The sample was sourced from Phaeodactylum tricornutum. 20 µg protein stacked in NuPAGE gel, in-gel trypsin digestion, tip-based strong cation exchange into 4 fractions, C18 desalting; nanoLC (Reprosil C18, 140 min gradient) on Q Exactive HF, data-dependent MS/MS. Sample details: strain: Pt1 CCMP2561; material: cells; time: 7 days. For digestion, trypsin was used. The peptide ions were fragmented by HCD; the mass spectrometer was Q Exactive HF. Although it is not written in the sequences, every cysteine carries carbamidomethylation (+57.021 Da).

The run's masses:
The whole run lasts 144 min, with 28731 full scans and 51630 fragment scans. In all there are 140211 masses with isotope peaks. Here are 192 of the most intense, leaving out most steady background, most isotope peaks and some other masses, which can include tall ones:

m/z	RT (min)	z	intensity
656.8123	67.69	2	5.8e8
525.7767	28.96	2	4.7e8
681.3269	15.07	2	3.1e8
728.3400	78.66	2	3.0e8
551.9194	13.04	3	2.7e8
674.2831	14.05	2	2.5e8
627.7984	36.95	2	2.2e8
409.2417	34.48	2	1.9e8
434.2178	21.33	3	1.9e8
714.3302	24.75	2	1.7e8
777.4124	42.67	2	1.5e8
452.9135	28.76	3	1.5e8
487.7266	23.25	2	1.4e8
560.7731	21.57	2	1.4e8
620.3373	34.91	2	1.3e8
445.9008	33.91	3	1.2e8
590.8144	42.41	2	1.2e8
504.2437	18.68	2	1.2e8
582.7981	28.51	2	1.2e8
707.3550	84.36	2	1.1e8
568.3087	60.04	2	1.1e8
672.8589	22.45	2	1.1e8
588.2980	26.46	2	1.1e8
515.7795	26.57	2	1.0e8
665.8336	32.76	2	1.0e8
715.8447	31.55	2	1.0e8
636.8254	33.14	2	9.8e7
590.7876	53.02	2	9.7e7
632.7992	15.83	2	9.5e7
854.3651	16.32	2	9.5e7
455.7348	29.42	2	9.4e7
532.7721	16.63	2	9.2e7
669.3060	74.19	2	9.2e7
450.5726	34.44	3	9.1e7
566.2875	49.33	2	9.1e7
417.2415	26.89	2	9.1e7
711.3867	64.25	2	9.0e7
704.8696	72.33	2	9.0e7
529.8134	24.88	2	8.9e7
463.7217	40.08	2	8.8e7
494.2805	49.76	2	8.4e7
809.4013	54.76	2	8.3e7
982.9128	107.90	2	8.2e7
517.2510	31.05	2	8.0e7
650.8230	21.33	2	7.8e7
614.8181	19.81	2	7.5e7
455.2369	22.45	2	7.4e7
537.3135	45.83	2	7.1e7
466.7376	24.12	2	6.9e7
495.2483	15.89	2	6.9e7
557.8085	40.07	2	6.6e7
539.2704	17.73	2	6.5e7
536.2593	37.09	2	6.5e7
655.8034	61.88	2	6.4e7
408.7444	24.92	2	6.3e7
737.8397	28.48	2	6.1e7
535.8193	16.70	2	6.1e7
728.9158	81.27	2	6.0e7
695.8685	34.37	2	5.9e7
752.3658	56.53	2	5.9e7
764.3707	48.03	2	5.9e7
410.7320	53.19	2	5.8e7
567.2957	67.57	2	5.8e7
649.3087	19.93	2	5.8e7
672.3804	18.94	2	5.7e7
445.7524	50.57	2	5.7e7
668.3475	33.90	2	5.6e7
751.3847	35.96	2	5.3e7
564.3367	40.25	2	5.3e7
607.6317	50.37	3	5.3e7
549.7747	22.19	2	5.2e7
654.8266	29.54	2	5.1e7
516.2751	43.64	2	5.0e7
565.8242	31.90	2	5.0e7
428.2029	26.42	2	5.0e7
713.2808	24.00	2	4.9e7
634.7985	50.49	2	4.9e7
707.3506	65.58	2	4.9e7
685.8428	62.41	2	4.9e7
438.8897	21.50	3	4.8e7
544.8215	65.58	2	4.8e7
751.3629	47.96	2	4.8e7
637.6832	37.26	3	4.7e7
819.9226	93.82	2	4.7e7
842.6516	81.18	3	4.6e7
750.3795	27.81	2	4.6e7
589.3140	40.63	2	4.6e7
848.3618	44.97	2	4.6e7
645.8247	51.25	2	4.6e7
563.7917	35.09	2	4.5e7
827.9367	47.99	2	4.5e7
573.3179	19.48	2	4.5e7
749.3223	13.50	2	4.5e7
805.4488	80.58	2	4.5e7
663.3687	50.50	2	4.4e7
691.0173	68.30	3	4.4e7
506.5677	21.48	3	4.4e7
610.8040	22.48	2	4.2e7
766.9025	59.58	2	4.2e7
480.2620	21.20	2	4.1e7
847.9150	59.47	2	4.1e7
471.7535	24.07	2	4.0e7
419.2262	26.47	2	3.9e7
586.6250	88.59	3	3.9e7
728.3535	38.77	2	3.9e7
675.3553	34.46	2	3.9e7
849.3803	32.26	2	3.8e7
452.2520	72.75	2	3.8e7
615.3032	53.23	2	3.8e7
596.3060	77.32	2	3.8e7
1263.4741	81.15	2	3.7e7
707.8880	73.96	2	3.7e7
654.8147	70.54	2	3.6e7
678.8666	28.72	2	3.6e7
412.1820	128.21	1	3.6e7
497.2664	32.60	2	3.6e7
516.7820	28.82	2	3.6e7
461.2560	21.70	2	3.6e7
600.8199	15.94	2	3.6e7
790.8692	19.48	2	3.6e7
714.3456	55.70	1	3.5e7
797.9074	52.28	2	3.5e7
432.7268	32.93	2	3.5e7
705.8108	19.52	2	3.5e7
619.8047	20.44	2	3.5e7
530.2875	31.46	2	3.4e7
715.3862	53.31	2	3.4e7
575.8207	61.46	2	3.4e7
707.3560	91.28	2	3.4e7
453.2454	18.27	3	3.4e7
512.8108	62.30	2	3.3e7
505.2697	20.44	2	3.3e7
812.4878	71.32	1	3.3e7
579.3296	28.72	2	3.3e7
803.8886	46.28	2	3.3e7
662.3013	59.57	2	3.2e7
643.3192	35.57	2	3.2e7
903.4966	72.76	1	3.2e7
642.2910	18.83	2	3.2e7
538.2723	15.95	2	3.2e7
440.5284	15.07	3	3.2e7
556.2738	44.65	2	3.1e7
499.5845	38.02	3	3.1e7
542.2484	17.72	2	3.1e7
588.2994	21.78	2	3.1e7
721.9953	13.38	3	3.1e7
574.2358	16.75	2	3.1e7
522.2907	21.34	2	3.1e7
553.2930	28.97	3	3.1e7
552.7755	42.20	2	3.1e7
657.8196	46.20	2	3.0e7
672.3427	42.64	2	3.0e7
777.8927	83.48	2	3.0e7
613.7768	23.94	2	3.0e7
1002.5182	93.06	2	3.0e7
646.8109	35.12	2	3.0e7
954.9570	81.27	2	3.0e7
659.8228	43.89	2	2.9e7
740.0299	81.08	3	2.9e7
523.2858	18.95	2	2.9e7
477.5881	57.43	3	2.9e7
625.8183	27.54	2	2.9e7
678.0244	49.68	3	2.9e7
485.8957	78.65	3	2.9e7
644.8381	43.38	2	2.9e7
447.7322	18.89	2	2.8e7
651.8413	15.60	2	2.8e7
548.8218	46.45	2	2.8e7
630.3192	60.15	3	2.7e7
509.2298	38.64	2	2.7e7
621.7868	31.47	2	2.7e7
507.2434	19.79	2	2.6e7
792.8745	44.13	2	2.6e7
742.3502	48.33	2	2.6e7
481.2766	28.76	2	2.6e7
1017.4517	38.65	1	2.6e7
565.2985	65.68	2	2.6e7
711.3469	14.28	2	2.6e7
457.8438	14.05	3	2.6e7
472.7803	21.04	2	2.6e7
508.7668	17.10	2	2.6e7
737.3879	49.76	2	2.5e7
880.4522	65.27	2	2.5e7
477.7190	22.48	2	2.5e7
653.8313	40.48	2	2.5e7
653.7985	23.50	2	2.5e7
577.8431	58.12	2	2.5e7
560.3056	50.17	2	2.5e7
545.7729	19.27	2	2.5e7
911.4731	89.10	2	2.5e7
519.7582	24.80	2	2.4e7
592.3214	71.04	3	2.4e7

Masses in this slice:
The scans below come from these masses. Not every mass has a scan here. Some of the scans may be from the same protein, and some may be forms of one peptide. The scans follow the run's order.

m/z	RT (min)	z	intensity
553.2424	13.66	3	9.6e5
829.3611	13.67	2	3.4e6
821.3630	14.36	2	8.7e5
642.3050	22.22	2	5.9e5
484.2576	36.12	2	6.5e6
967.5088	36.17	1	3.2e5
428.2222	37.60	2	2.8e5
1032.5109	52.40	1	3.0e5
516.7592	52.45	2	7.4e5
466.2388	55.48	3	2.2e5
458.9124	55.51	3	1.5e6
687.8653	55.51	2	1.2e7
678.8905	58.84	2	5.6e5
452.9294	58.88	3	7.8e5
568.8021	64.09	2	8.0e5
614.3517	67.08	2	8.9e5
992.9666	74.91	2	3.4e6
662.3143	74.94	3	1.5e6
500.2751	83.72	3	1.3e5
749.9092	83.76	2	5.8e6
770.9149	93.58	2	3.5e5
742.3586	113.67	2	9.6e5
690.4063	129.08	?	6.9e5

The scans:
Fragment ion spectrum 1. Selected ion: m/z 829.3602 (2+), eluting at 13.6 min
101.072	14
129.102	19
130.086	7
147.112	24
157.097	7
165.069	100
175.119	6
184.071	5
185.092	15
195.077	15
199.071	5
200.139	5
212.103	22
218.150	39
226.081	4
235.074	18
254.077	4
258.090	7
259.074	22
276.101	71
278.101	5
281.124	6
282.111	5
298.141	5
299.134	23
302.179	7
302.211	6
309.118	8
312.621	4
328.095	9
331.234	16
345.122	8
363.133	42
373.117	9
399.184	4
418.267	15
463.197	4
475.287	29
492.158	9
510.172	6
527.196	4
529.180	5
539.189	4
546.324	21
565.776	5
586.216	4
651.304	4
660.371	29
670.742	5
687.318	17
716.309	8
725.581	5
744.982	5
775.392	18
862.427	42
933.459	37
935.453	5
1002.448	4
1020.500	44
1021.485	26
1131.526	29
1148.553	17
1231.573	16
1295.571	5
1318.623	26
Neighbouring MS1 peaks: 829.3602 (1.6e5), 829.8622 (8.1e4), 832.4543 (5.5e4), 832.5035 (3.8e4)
Ion assignments: 147.11 (y1 +K) | 218.15 (y2 +A) | 331.23 (y3 +L) | 418.27 (y4 +S) | 475.29 (y5 +G) | 546.32 (y6 +A) | 660.37 (y7 +N) | 775.39 (y8 +D) | 862.43 (y9 +S) | 933.46 (y10 +A) | 1020.50 (y11 +S) | 1148.55 (y12 +Q) | 276.10 (b2 +M(ox)Q) | 363.13 (b3 +S) | 510.17 (b4 +M(ox)) | 129.10 (y1-18) | 130.09 (y1-17) | 200.14 (y2-18) | 1131.53 (y12-17) | 565.78 (y12-18^2) | 1318.62 (y14-64) | 212.10 (b2-64) | 258.09 (b2-18) | 259.07 (b2-17) | 299.13 (b3-64) | 345.12 (b3-18) | 492.16 (b4-18) | 235.07 (internal-SM(ox)) | 101.07 (immonium Q)
Call: M(ox)QSM(ox)QSASDNAGSLAK [confident, 99%]

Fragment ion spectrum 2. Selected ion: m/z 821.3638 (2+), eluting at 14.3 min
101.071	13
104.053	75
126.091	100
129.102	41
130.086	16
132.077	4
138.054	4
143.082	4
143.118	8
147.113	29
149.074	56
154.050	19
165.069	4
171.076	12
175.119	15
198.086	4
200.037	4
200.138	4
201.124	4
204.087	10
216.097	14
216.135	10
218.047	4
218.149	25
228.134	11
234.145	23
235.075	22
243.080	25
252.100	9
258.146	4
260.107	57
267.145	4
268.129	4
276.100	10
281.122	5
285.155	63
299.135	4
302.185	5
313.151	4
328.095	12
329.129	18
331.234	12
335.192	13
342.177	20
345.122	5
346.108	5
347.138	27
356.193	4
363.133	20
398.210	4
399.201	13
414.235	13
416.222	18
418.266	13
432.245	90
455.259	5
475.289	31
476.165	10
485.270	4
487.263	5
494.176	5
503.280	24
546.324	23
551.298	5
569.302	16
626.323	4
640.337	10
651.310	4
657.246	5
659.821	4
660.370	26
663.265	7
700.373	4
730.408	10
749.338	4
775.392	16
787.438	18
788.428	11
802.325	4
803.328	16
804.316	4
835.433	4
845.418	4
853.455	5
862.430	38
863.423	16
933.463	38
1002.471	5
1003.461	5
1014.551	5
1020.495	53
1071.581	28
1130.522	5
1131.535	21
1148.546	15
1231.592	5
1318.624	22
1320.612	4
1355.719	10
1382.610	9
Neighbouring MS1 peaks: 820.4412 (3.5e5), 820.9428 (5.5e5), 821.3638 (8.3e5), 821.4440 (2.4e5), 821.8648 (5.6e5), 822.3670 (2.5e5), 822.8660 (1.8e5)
Compared with scan 1, this peptide measures about 15.99 Da lighter. The peaks in common include scan 1's y5, y6, y7, y8, y9, y10, y11 and y12. Shifted by that mass: scan 1's b2 to 260.11, b3 to 347.14, b4 to 494.18.
Ion assignments: 147.11 (y1 +K) | 218.15 (y2 +A) | 331.23 (y3 +L) | 418.27 (y4 +S) | 475.29 (y5 +G) | 546.32 (y6 +A) | 660.37 (y7 +N) | 775.39 (y8 +D) | 862.43 (y9 +S) | 933.46 (y10 +A) | 1020.50 (y11 +S) | 1148.55 (y12 +Q) | 1382.61 (y14 +SM(ox)) | 260.11 (b2 +MQ) | 347.14 (b3 +S) | 494.18 (b4 +M(ox)) | 129.10 (y1-18) | 130.09 (y1-17) | 200.14 (y2-18) | 201.12 (y2-17) | 1003.46 (y11-17) | 1131.54 (y12-17) | 1231.59 (y13-64) | 1318.62 (y14-64) | 243.08 (b2-17) | 329.13 (b3-18) | 476.17 (b4-18) | 198.09 (internal-AGS-18) | 216.10 (internal-AGS) | 258.15 (internal-GSL) | 345.12 (internal-QSM(ox)-18) | 363.13 (internal-QSM(ox)) | 101.07 (immonium Q) | 104.05 (immonium M)
Call: MQSM(ox)QSASDNAGSLAK [confident, 99%]

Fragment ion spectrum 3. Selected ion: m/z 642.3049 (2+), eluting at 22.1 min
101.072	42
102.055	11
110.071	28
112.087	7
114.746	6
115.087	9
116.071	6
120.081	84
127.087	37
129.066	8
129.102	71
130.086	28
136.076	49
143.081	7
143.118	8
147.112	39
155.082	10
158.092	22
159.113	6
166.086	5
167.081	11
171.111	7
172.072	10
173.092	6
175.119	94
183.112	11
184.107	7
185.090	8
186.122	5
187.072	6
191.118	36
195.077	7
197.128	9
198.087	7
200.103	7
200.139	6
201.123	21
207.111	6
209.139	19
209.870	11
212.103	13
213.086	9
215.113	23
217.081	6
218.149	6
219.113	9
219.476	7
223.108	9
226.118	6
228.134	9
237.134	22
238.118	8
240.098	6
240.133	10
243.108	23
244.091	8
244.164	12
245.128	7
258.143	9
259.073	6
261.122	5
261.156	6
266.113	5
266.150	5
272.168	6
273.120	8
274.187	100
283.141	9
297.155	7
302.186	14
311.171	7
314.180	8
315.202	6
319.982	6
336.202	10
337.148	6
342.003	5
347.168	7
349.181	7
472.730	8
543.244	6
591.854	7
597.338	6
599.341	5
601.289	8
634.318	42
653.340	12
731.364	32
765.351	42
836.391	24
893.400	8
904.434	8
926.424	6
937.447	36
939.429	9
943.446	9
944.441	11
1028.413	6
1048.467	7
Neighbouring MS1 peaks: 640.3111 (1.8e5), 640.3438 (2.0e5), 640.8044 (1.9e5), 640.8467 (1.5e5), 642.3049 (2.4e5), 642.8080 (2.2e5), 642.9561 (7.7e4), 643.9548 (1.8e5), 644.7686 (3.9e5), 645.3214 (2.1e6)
Ion assignments: 175.12 (y1 +R) | 274.19 (y2 +V) | 634.32 (y6) | 765.35 (y7 +M) | 836.39 (y8 +A) | 937.45 (y9 +T) | 219.11 (b2 +FA) | 347.17 (b3 +Q) | 158.09 (y1-17) | 1048.47 (y10-17) | 191.12 (a2) | 101.07 (immonium Q) | 112.09 (immonium R-17) | 120.08 (immonium F)
Call: FAQTAMGTSDVR [confident, 99%]

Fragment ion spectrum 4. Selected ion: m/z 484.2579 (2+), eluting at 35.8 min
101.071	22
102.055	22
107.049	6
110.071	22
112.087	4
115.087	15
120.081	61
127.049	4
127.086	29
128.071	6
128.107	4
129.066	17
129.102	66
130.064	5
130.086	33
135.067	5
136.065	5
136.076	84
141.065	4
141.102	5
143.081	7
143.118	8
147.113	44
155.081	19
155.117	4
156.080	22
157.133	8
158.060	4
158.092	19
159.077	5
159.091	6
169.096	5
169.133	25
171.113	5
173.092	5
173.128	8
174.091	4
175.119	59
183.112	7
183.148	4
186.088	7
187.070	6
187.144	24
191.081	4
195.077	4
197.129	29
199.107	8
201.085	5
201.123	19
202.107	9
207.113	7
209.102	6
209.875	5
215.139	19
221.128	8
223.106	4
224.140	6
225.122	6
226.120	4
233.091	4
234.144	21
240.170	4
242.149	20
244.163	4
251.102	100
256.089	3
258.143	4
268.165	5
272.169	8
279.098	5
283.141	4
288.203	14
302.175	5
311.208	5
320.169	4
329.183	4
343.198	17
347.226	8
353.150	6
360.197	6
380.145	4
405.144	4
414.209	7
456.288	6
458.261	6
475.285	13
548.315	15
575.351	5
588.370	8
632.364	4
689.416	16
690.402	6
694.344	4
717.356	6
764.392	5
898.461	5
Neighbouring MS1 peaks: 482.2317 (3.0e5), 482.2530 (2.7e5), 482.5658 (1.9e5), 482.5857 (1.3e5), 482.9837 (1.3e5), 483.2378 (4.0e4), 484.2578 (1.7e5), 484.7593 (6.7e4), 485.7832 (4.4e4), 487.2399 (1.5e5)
Ion assignments: 147.11 (y1 +K) | 234.14 (y2 +S) | 347.23 (y3 +L) | 475.29 (y4 +Q) | 588.37 (y5 +I) | 689.42 (y6 +T) | 279.10 (b2 +DY) | 380.15 (b3 +T) | 129.10 (y1-18) | 130.09 (y1-17) | 458.26 (y4-17) | 251.10 (a2) | 329.18 (internal-QLS) | 343.20 (internal-TIQ) | 101.07 (immonium Q) | 136.08 (immonium Y)
Call: DYTIQLSK [confident, 99%]

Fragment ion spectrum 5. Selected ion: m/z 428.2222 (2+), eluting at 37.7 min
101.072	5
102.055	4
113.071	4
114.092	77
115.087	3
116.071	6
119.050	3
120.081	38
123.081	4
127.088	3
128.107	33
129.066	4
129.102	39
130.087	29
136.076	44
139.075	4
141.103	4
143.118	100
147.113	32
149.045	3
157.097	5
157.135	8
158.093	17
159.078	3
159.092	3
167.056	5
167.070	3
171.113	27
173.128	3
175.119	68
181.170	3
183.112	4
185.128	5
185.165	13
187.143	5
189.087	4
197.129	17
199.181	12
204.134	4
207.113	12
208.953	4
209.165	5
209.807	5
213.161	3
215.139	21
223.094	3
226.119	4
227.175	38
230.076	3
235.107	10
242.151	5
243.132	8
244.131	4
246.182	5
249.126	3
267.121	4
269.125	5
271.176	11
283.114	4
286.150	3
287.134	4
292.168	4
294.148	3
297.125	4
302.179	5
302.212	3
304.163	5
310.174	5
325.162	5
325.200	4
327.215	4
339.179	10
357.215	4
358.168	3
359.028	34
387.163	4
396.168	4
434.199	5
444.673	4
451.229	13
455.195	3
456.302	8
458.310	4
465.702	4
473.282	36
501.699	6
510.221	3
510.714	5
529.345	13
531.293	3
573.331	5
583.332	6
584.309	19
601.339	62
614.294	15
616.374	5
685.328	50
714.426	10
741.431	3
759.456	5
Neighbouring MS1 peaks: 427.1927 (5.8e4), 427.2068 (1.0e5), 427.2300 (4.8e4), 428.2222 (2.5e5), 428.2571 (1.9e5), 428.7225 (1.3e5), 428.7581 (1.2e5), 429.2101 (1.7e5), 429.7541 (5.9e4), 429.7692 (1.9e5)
Ion assignments: 175.12 (y1 +R) | 304.16 (y2 +E) | 451.23 (y3 +F) | 614.29 (y4 +Y) | 685.33 (y5 +A) | 171.11 (b2 +GI) | 242.15 (b3 +A) | 158.09 (y1-17) | 286.15 (y2-18) | 287.13 (y2-17) | 434.20 (y3-17) | 143.12 (a2) | 102.06 (immonium E) | 120.08 (immonium F) | 136.08 (immonium Y)
Call: GIAYFER [probable, 95%]

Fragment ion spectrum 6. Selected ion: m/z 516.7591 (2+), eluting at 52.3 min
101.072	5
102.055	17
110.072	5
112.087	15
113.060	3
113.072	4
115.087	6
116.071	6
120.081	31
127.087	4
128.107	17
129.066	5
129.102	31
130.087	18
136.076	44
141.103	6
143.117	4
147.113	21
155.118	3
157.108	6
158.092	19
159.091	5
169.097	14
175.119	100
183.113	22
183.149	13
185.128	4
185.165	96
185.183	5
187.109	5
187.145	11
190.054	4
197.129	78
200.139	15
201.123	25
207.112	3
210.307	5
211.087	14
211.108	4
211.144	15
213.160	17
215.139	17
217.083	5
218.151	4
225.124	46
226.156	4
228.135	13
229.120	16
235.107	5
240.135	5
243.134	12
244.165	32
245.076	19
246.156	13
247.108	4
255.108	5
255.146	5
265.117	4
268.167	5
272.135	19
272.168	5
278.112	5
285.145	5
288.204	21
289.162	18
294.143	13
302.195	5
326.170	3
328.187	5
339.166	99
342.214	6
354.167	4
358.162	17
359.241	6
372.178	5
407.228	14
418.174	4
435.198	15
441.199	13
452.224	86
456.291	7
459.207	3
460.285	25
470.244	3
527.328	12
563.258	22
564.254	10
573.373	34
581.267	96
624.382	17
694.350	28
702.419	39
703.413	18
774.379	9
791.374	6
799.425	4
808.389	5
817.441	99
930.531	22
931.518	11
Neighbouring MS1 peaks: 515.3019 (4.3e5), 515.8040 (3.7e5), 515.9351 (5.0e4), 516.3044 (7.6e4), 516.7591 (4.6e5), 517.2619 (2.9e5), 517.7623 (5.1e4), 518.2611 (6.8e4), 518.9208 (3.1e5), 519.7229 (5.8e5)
Ion assignments: 175.12 (y1 +R) | 289.16 (y2 +N) | 452.22 (y3 +Y) | 581.27 (y4 +E) | 694.35 (y5 +L) | 808.39 (y6 +N) | 225.12 (b2 +(pyro)-QL) | 339.17 (b3 +N) | 157.11 (y1-18) | 158.09 (y1-17) | 272.14 (y2-17) | 435.20 (y3-17) | 563.26 (y4-18) | 791.37 (y6-17) | 207.11 (b2-18) | 197.13 (a2) | 101.07 (immonium Q) | 102.06 (immonium E) | 112.09 (immonium R-17) | 136.08 (immonium Y)
Call: (pyro)-QLNLEYNR [confident, 99%]

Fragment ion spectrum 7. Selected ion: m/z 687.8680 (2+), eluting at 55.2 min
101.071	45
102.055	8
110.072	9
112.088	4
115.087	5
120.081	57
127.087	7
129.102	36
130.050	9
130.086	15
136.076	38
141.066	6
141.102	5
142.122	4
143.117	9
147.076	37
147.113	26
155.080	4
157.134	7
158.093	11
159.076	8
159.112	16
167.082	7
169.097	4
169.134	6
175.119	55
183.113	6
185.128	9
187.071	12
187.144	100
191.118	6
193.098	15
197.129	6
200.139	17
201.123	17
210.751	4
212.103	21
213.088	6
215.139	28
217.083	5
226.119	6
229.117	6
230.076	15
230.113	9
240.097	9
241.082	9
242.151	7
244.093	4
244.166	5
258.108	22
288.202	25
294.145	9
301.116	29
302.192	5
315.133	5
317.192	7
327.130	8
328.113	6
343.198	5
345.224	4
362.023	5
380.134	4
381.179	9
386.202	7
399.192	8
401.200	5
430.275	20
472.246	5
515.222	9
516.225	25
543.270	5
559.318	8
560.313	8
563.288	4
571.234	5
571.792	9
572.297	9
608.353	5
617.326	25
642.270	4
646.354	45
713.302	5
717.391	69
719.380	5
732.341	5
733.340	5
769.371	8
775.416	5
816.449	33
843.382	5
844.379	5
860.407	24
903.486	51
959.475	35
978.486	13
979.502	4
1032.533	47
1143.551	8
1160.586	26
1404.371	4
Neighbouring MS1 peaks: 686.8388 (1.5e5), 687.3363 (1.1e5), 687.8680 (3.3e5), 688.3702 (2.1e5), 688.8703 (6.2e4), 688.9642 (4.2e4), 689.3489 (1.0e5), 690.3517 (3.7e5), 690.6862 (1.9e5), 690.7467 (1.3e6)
Ion assignments: 175.12 (y1 +R) | 317.19 (y3 +AA) | 430.28 (y4 +L) | 559.32 (y5 +E) | 646.35 (y6 +S) | 717.39 (y7 +A) | 816.45 (y8 +V) | 903.49 (y9 +S) | 1032.53 (y10 +E) | 1160.59 (y11 +Q) | 215.14 (b2 +TL) | 343.20 (b3 +Q) | 472.25 (b4 +E) | 158.09 (y1-17) | 1143.55 (y11-17) | 571.79 (y11-18^2) | 197.13 (b2-18) | 187.14 (a2) | 401.20 (internal-ASEL) | 101.07 (immonium Q) | 102.06 (immonium E) | 112.09 (immonium R-17) | 572.30 (y11-18^2 iso1)
Call: TLQESVASELAAR [confident, 99%]

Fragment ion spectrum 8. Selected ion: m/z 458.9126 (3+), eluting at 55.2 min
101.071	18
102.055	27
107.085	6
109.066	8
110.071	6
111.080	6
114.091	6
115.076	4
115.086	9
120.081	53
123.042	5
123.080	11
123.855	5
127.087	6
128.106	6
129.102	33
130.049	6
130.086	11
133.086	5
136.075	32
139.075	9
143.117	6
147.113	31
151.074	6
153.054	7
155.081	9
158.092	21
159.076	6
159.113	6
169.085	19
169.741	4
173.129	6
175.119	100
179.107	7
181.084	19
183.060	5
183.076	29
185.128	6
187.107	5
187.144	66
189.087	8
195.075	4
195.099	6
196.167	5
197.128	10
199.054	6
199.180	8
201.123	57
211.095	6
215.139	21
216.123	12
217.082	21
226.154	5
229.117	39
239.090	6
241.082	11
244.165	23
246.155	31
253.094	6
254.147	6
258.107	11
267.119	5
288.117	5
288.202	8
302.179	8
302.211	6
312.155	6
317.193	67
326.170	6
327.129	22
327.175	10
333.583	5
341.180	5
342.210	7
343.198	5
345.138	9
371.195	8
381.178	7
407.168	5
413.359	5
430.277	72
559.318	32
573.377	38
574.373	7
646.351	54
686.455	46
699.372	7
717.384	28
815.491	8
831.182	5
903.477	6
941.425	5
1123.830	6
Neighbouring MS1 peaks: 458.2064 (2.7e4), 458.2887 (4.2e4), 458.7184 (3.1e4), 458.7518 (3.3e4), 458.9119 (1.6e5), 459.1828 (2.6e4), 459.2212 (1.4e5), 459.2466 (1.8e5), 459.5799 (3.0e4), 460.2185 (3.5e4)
Same neutral mass as scan 7, at another charge and at about the same time. The peaks in common include that scan's b3, y1, y3, y4, y5, y6, y7 and y9.
Ion assignments: 175.12 (y1 +R) | 246.16 (y2 +A) | 317.19 (y3 +A) | 430.28 (y4 +L) | 559.32 (y5 +E) | 646.35 (y6 +S) | 717.38 (y7 +A) | 903.48 (y9 +SV) | 215.14 (b2 +TL) | 343.20 (b3 +Q) | 158.09 (y1-17) | 699.37 (y7-18) | 197.13 (b2-18) | 326.17 (b3-17) | 187.14 (a2) | 288.12 (internal-ASE) | 327.13 (internal-QES-18) | 345.14 (internal-QES) | 371.20 (internal-LQE) | 101.07 (immonium Q) | 102.06 (immonium E)
Call: TLQESVASELAAR [confident, 99%]

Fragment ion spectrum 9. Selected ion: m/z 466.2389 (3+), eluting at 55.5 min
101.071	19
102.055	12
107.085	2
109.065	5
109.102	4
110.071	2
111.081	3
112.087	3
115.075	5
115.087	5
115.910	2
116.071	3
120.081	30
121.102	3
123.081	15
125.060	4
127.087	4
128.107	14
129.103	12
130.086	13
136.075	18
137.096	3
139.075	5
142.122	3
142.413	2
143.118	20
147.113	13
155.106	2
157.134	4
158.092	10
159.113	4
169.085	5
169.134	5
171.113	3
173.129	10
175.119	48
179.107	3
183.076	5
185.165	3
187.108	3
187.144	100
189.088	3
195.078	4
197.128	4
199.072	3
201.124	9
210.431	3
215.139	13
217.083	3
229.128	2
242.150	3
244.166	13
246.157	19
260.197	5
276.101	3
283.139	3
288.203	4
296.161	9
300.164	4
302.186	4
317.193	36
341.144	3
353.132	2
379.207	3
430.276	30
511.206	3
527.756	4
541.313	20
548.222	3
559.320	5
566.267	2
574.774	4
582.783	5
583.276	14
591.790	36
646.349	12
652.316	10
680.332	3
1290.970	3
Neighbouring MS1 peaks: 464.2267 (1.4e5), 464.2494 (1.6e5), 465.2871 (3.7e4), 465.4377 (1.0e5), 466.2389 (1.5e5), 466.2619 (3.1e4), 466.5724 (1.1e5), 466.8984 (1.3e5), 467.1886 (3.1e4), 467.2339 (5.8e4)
Relative to scan 7, this peptide measures about 21.97 Da heavier. Shared peaks include that scan's b2, y1, y3, y4, y5 and y6.
Ion assignments: 175.12 (y1 +R) | 246.16 (y2 +A) | 317.19 (y3 +A) | 430.28 (y4 +L) | 559.32 (y5 +E) | 646.35 (y6 +S) | 527.76 (y10^2) | 591.79 (y11^2 +Q) | 215.14 (b2 +TL) | 158.09 (y1-17) | 229.13 (y2-17) | 300.16 (y3-17) | 541.31 (y5-18) | 582.78 (y11-18^2) | 583.28 (y11-17^2) | 197.13 (b2-18) | 187.14 (a2) | 143.12 (internal-VA-28) | 159.11 (internal-SV-28) | 171.11 (internal-VA) | 187.11 (internal-SV) | 189.09 (internal-SE-28) | 199.07 (internal-SE-18) | 217.08 (internal-SE) | 242.15 (internal-LQ) | 101.07 (immonium Q) | 102.06 (immonium E) | 112.09 (immonium R-17)
Call: TLQESVASELAAR, carrying a sodium ion in place of a proton (+21.982 Da) at an undetermined site [probable, 90%]

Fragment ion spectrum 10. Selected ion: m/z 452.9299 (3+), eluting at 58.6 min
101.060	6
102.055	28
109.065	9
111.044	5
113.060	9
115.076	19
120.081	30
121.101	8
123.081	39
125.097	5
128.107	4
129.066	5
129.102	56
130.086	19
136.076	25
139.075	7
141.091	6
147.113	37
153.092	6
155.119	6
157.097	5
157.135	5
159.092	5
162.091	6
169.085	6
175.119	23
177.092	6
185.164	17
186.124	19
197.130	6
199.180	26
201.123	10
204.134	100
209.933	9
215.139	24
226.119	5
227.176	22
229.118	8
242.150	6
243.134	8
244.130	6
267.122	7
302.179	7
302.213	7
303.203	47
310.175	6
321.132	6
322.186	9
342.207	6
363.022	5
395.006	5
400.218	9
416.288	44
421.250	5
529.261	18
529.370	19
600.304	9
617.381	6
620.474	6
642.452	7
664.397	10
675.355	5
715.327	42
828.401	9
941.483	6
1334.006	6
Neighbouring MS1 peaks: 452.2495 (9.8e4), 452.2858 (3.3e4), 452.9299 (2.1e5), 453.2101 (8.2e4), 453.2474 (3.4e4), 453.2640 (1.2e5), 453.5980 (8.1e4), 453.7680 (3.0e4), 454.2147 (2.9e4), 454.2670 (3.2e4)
Ion assignments: 147.11 (y1 +K) | 204.13 (y2 +G) | 303.20 (y3 +V) | 416.29 (y4 +L) | 529.37 (y5 +I) | 642.45 (y6 +L) | 244.13 (b2 +KN(deam)) | 400.22 (b4 +GV) | 529.26 (b5 +E) | 600.30 (b6 +A) | 715.33 (b7 +D) | 828.40 (b8 +L) | 941.48 (b9 +I) | 129.10 (y1-18) | 130.09 (y1-17) | 186.12 (y2-18) | 226.12 (b2-18) | 102.06 (immonium E)
Call: KN(deam)GVEADLILVGK [confident, 98%]

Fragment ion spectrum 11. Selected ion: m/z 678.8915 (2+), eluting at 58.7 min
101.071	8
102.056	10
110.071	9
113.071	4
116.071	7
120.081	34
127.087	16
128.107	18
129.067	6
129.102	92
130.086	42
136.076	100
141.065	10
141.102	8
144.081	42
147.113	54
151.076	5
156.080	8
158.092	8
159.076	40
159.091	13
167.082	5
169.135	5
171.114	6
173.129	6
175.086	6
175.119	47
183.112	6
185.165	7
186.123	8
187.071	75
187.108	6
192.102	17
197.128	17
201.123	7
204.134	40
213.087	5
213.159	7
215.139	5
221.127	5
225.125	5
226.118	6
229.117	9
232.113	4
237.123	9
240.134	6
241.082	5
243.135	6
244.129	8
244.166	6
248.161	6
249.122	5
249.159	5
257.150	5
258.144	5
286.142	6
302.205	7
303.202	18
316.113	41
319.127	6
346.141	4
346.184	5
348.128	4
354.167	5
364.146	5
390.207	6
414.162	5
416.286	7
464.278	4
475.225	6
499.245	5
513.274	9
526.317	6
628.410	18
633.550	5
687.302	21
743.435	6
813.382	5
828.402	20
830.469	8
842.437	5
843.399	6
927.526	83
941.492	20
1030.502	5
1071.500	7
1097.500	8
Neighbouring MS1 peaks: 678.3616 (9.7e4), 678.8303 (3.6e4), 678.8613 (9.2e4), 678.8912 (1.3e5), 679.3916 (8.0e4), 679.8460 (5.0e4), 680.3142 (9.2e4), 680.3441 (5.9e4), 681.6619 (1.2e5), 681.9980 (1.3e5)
Same neutral mass as scan 10, in a different charge state and at about the same time. Recurring here: that scan's b2, b8, b9, y1, y2, y3 and y4.
Ion assignments: 147.11 (y1 +K) | 204.13 (y2 +G) | 303.20 (y3 +V) | 416.29 (y4 +L) | 244.13 (b2 +KN(deam)) | 828.40 (b8) | 941.49 (b9 +I) | 129.10 (y1-18) | 130.09 (y1-17) | 186.12 (y2-18) | 187.11 (y2-17) | 226.12 (b2-18) | 102.06 (immonium E)
Call: KN(deam)GVEADLILVGK [confident, 98%]

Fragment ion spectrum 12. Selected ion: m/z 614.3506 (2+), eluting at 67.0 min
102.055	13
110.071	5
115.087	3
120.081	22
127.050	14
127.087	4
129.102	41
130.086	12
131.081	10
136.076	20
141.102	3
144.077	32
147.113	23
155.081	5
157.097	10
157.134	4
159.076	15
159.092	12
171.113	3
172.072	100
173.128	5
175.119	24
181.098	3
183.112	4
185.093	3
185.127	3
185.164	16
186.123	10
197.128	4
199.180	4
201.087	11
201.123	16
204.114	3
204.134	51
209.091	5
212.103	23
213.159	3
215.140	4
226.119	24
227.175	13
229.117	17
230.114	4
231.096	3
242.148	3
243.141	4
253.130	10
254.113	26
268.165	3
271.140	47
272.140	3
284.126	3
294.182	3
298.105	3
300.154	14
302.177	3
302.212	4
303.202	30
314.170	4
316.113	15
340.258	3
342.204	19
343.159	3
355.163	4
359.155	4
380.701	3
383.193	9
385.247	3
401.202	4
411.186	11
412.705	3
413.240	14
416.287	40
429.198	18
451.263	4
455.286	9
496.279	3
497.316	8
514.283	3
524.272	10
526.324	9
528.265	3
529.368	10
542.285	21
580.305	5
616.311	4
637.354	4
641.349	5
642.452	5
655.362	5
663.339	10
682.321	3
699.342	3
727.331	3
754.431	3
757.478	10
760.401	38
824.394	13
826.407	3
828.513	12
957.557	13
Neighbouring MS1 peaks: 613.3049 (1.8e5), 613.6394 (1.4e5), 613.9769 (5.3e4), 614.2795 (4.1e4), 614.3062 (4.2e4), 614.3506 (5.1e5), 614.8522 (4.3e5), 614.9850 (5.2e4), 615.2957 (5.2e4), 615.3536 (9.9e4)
Compared with scan 10, the neutral mass is about 129.08 Da lighter. Shared peaks include scan 10's y1, y2, y3, y4, y5 and y6. Shifted by that mass: scan 10's b4 to 271.14 (b3 here).
Ion assignments: 147.11 (y1 +K) | 204.13 (y2 +G) | 303.20 (y3 +V) | 416.29 (y4 +L) | 529.37 (y5 +I) | 642.45 (y6 +L) | 757.48 (y7 +D) | 828.51 (y8 +A) | 957.56 (y9 +E) | 172.07 (b2 +NG) | 271.14 (b3 +V) | 699.34 (b7) | 129.10 (y1-18) | 130.09 (y1-17) | 186.12 (y2-18) | 253.13 (b3-18) | 254.11 (b3-17) | 144.08 (a2) | 243.14 (a3) | 298.11 (internal-EAD-18) | 300.15 (internal-VEA) | 316.11 (internal-EAD) | 340.26 (internal-LIL) | 342.20 (internal-DLI) | 413.24 (internal-ADLI) | 429.20 (internal-EADL) | 455.29 (internal-DLIL) | 102.06 (immonium E)
Call: NGVEADLILVGK [confident, 99%]

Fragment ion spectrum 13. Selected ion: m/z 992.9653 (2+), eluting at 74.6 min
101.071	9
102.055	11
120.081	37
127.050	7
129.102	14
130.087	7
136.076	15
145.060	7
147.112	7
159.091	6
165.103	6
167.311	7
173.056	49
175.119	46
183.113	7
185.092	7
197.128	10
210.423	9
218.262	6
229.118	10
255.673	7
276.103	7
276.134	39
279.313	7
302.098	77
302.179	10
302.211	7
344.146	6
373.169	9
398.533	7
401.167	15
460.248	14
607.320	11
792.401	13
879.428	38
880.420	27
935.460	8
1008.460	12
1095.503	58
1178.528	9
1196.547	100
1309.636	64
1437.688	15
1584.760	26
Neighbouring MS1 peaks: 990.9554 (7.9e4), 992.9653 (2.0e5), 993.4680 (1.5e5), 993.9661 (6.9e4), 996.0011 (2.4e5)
Ion assignments: 175.12 (y1 +R) | 460.25 (y4 +GVE) | 607.32 (y5 +F) | 792.40 (y7 +GQ) | 879.43 (y8 +S) | 1008.46 (y9 +E) | 1095.50 (y10 +S) | 1196.55 (y11 +T) | 1309.64 (y12 +L) | 1437.69 (y13 +Q) | 1584.76 (y14 +F) | 173.06 (b2 +GD) | 302.10 (b3 +E) | 401.17 (b4 +V) | 1178.53 (y11-18) | 145.06 (a2) | 373.17 (a4) | 229.12 (internal-EV) | 276.13 (internal-FQ) | 344.15 (internal-DEV) | 101.07 (immonium Q) | 102.06 (immonium E) | 120.08 (immonium F)
Call: GDEVFQLTSESGQFGVER [confident, 99%]

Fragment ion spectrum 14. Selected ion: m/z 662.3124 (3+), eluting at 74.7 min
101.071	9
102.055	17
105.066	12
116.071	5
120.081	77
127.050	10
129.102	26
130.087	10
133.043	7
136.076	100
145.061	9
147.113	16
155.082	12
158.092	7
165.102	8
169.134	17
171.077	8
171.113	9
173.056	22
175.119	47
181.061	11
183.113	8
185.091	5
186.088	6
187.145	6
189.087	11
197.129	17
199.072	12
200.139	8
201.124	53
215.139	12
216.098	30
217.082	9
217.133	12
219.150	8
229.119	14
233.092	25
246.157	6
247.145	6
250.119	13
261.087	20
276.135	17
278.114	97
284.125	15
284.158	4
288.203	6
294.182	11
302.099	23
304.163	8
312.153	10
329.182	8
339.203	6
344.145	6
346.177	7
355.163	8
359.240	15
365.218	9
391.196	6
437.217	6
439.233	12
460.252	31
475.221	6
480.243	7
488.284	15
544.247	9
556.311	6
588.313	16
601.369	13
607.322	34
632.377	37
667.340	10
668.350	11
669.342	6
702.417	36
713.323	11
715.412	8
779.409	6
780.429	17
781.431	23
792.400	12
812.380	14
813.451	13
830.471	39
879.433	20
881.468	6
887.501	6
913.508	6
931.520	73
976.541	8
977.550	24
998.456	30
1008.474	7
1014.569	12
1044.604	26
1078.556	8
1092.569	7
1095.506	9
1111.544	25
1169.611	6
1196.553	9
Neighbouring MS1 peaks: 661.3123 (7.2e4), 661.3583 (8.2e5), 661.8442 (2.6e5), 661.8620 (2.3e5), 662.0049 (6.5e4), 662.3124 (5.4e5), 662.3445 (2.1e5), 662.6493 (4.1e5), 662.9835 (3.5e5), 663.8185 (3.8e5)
Same neutral mass as scan 13, at another charge and at about the same time. Recurring here: scan 13's y1, y4, y5, y7, y8, y9, y10 and y11.
Ion assignments: 175.12 (y1 +R) | 304.16 (y2 +E) | 460.25 (y4 +GV) | 607.32 (y5 +F) | 792.40 (y7 +GQ) | 879.43 (y8 +S) | 1008.47 (y9 +E) | 1095.51 (y10 +S) | 1196.55 (y11 +T) | 173.06 (b2 +GD) | 302.10 (b3 +E) | 158.09 (y1-17) | 145.06 (a2) | 101.07 (immonium Q) | 102.06 (immonium E) | 120.08 (immonium F)
Call: GDEVFQLTSESGQFGVER [confident, 99%]

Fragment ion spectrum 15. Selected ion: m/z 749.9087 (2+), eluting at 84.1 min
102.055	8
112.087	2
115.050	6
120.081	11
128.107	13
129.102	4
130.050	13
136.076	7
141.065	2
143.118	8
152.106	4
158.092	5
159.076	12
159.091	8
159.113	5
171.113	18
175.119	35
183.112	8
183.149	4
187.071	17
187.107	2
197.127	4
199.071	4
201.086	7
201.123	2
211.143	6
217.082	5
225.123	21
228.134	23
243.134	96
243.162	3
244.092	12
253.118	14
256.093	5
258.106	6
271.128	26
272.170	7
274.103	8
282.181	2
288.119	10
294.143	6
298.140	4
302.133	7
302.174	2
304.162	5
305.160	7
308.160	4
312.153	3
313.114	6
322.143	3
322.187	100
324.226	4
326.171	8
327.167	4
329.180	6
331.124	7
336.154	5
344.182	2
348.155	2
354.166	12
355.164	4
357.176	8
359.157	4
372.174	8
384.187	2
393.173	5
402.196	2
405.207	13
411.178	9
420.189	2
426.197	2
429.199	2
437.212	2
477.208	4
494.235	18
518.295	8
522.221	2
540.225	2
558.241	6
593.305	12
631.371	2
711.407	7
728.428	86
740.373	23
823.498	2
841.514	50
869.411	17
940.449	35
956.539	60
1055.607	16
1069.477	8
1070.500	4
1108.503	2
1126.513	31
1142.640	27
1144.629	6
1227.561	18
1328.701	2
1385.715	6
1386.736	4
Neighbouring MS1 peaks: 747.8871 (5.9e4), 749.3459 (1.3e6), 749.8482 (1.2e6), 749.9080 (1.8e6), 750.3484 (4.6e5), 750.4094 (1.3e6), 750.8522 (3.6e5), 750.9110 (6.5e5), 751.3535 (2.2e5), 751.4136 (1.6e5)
Ion assignments: 175.12 (y1 +R) | 304.16 (y2 +E) | 405.21 (y3 +T) | 518.30 (y4 +L) | 631.37 (y5 +L) | 728.43 (y6 +P) | 841.51 (y7 +L) | 956.54 (y8 +D) | 1055.61 (y9 +V) | 1142.64 (y10 +S) | 1328.70 (y12 +GE) | 1385.72 (y13 +G) | 171.11 (b2 +LG) | 228.13 (b3 +G) | 357.18 (b4 +E) | 158.09 (y1-17) | 711.41 (y6-17) | 823.50 (y7-18) | 426.20 (b5-18) | 143.12 (a2) | 329.18 (a4) | 244.09 (internal-GGE) | 256.09 (internal-GES-18) | 274.10 (internal-GES) | 302.13 (internal-SVD) | 324.23 (internal-LPL) | 326.17 (internal-DLP) | 331.12 (internal-GGES) | 344.18 (internal-LTE) | 102.06 (immonium E) | 112.09 (immonium R-17)
Call: LGGESVDLPLLTER [confident, 99%]

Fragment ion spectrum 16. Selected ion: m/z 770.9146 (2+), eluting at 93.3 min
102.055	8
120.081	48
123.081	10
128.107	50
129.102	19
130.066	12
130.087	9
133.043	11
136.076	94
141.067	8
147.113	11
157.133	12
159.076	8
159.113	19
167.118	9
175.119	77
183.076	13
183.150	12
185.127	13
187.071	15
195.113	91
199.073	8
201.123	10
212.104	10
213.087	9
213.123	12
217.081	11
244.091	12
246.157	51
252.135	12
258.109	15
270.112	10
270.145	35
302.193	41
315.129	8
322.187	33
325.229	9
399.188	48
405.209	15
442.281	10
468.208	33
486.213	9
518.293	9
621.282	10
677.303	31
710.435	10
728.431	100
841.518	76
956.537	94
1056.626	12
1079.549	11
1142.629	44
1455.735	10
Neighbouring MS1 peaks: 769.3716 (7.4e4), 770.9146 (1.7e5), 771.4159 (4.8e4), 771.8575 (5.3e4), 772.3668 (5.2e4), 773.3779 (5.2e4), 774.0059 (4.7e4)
Relative to scan 15, this peptide measures about 42.01 Da heavier. The peaks in common include that scan's y1, y3, y4, y6, y7 and y8. Moved by the same mass: scan 15's b2 to 213.12, b3 to 270.15, b4 to 399.19.
Ion assignments: 175.12 (y1 +R) | 405.21 (y3 +TE) | 518.29 (y4 +L) | 728.43 (y6 +PL) | 841.52 (y7 +L) | 956.54 (y8 +D) | 213.12 (b2 +(ac)-LG) | 270.15 (b3 +G) | 399.19 (b4 +E) | 195.11 (b2-18) | 252.14 (b3-18) | 468.21 (b5-18) | 128.11 (a1) | 185.13 (a2) | 159.08 (internal-GE-28) | 187.07 (internal-GE) | 199.07 (internal-ES-18) | 217.08 (internal-ES) | 244.09 (internal-GGE) | 102.06 (immonium E)
Call: (ac)-LGGESVDLPLLTER [probable, 90%]

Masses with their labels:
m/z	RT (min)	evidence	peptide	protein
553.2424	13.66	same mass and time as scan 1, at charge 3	M(ox)QSM(ox)QSASDNAGSLAK	ATPC
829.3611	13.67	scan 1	M(ox)QSM(ox)QSASDNAGSLAK	ATPC
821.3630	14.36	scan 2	MQSM(ox)QSASDNAGSLAK	ATPC
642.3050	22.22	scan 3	FAQTAMGTSDVR	60S ribosomal protein L31 (A0A8J9TTG2)
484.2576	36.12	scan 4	DYTIQLSK	60S ribosomal protein L31 (A0A8J9TTG2)
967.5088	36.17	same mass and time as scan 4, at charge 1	DYTIQLSK	60S ribosomal protein L31 (A0A8J9TTG2)
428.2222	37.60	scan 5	GIAYFER	ATPC
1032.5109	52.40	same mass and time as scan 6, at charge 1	(pyro)-QLNLEYNR	ATPC
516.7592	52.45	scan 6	(pyro)-QLNLEYNR	ATPC
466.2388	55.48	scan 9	TLQESVASELAAR with a sodium ion in place of a proton (+21.982 Da) (unlocalised)	ATPC
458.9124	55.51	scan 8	TLQESVASELAAR	ATPC
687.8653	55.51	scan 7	TLQESVASELAAR	ATPC
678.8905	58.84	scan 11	KN(deam)GVEADLILVGK	ATPC
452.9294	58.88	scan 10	KN(deam)GVEADLILVGK	ATPC
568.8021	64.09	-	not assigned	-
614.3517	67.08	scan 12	NGVEADLILVGK	ATPC
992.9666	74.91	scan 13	GDEVFQLTSESGQFGVER	ATPC
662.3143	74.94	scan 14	GDEVFQLTSESGQFGVER	ATPC
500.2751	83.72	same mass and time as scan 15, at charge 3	LGGESVDLPLLTER	ATPC
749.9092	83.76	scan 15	LGGESVDLPLLTER	ATPC
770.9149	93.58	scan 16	(ac)-LGGESVDLPLLTER	ATPC
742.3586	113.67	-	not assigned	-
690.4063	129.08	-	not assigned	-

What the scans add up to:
- Scans 1, 2, 5, 6, 7, 8, 9, 10, 11, 12, 13, 14, 15 and 16: 8 peptides of ATP synthase gamma chain, chloroplastic (ATPC, Q41075). These scans cover residues 115-128, 165-177, 179-185, 256-273 and 313-349 of its 370 residues.
- Scans 3 and 4: 2 peptides of 60S ribosomal protein L31 (PTTT1_LOCUS38101, A0A8J9TTG2). These scans cover residues 14-21 and 42-53 of its 115 residues.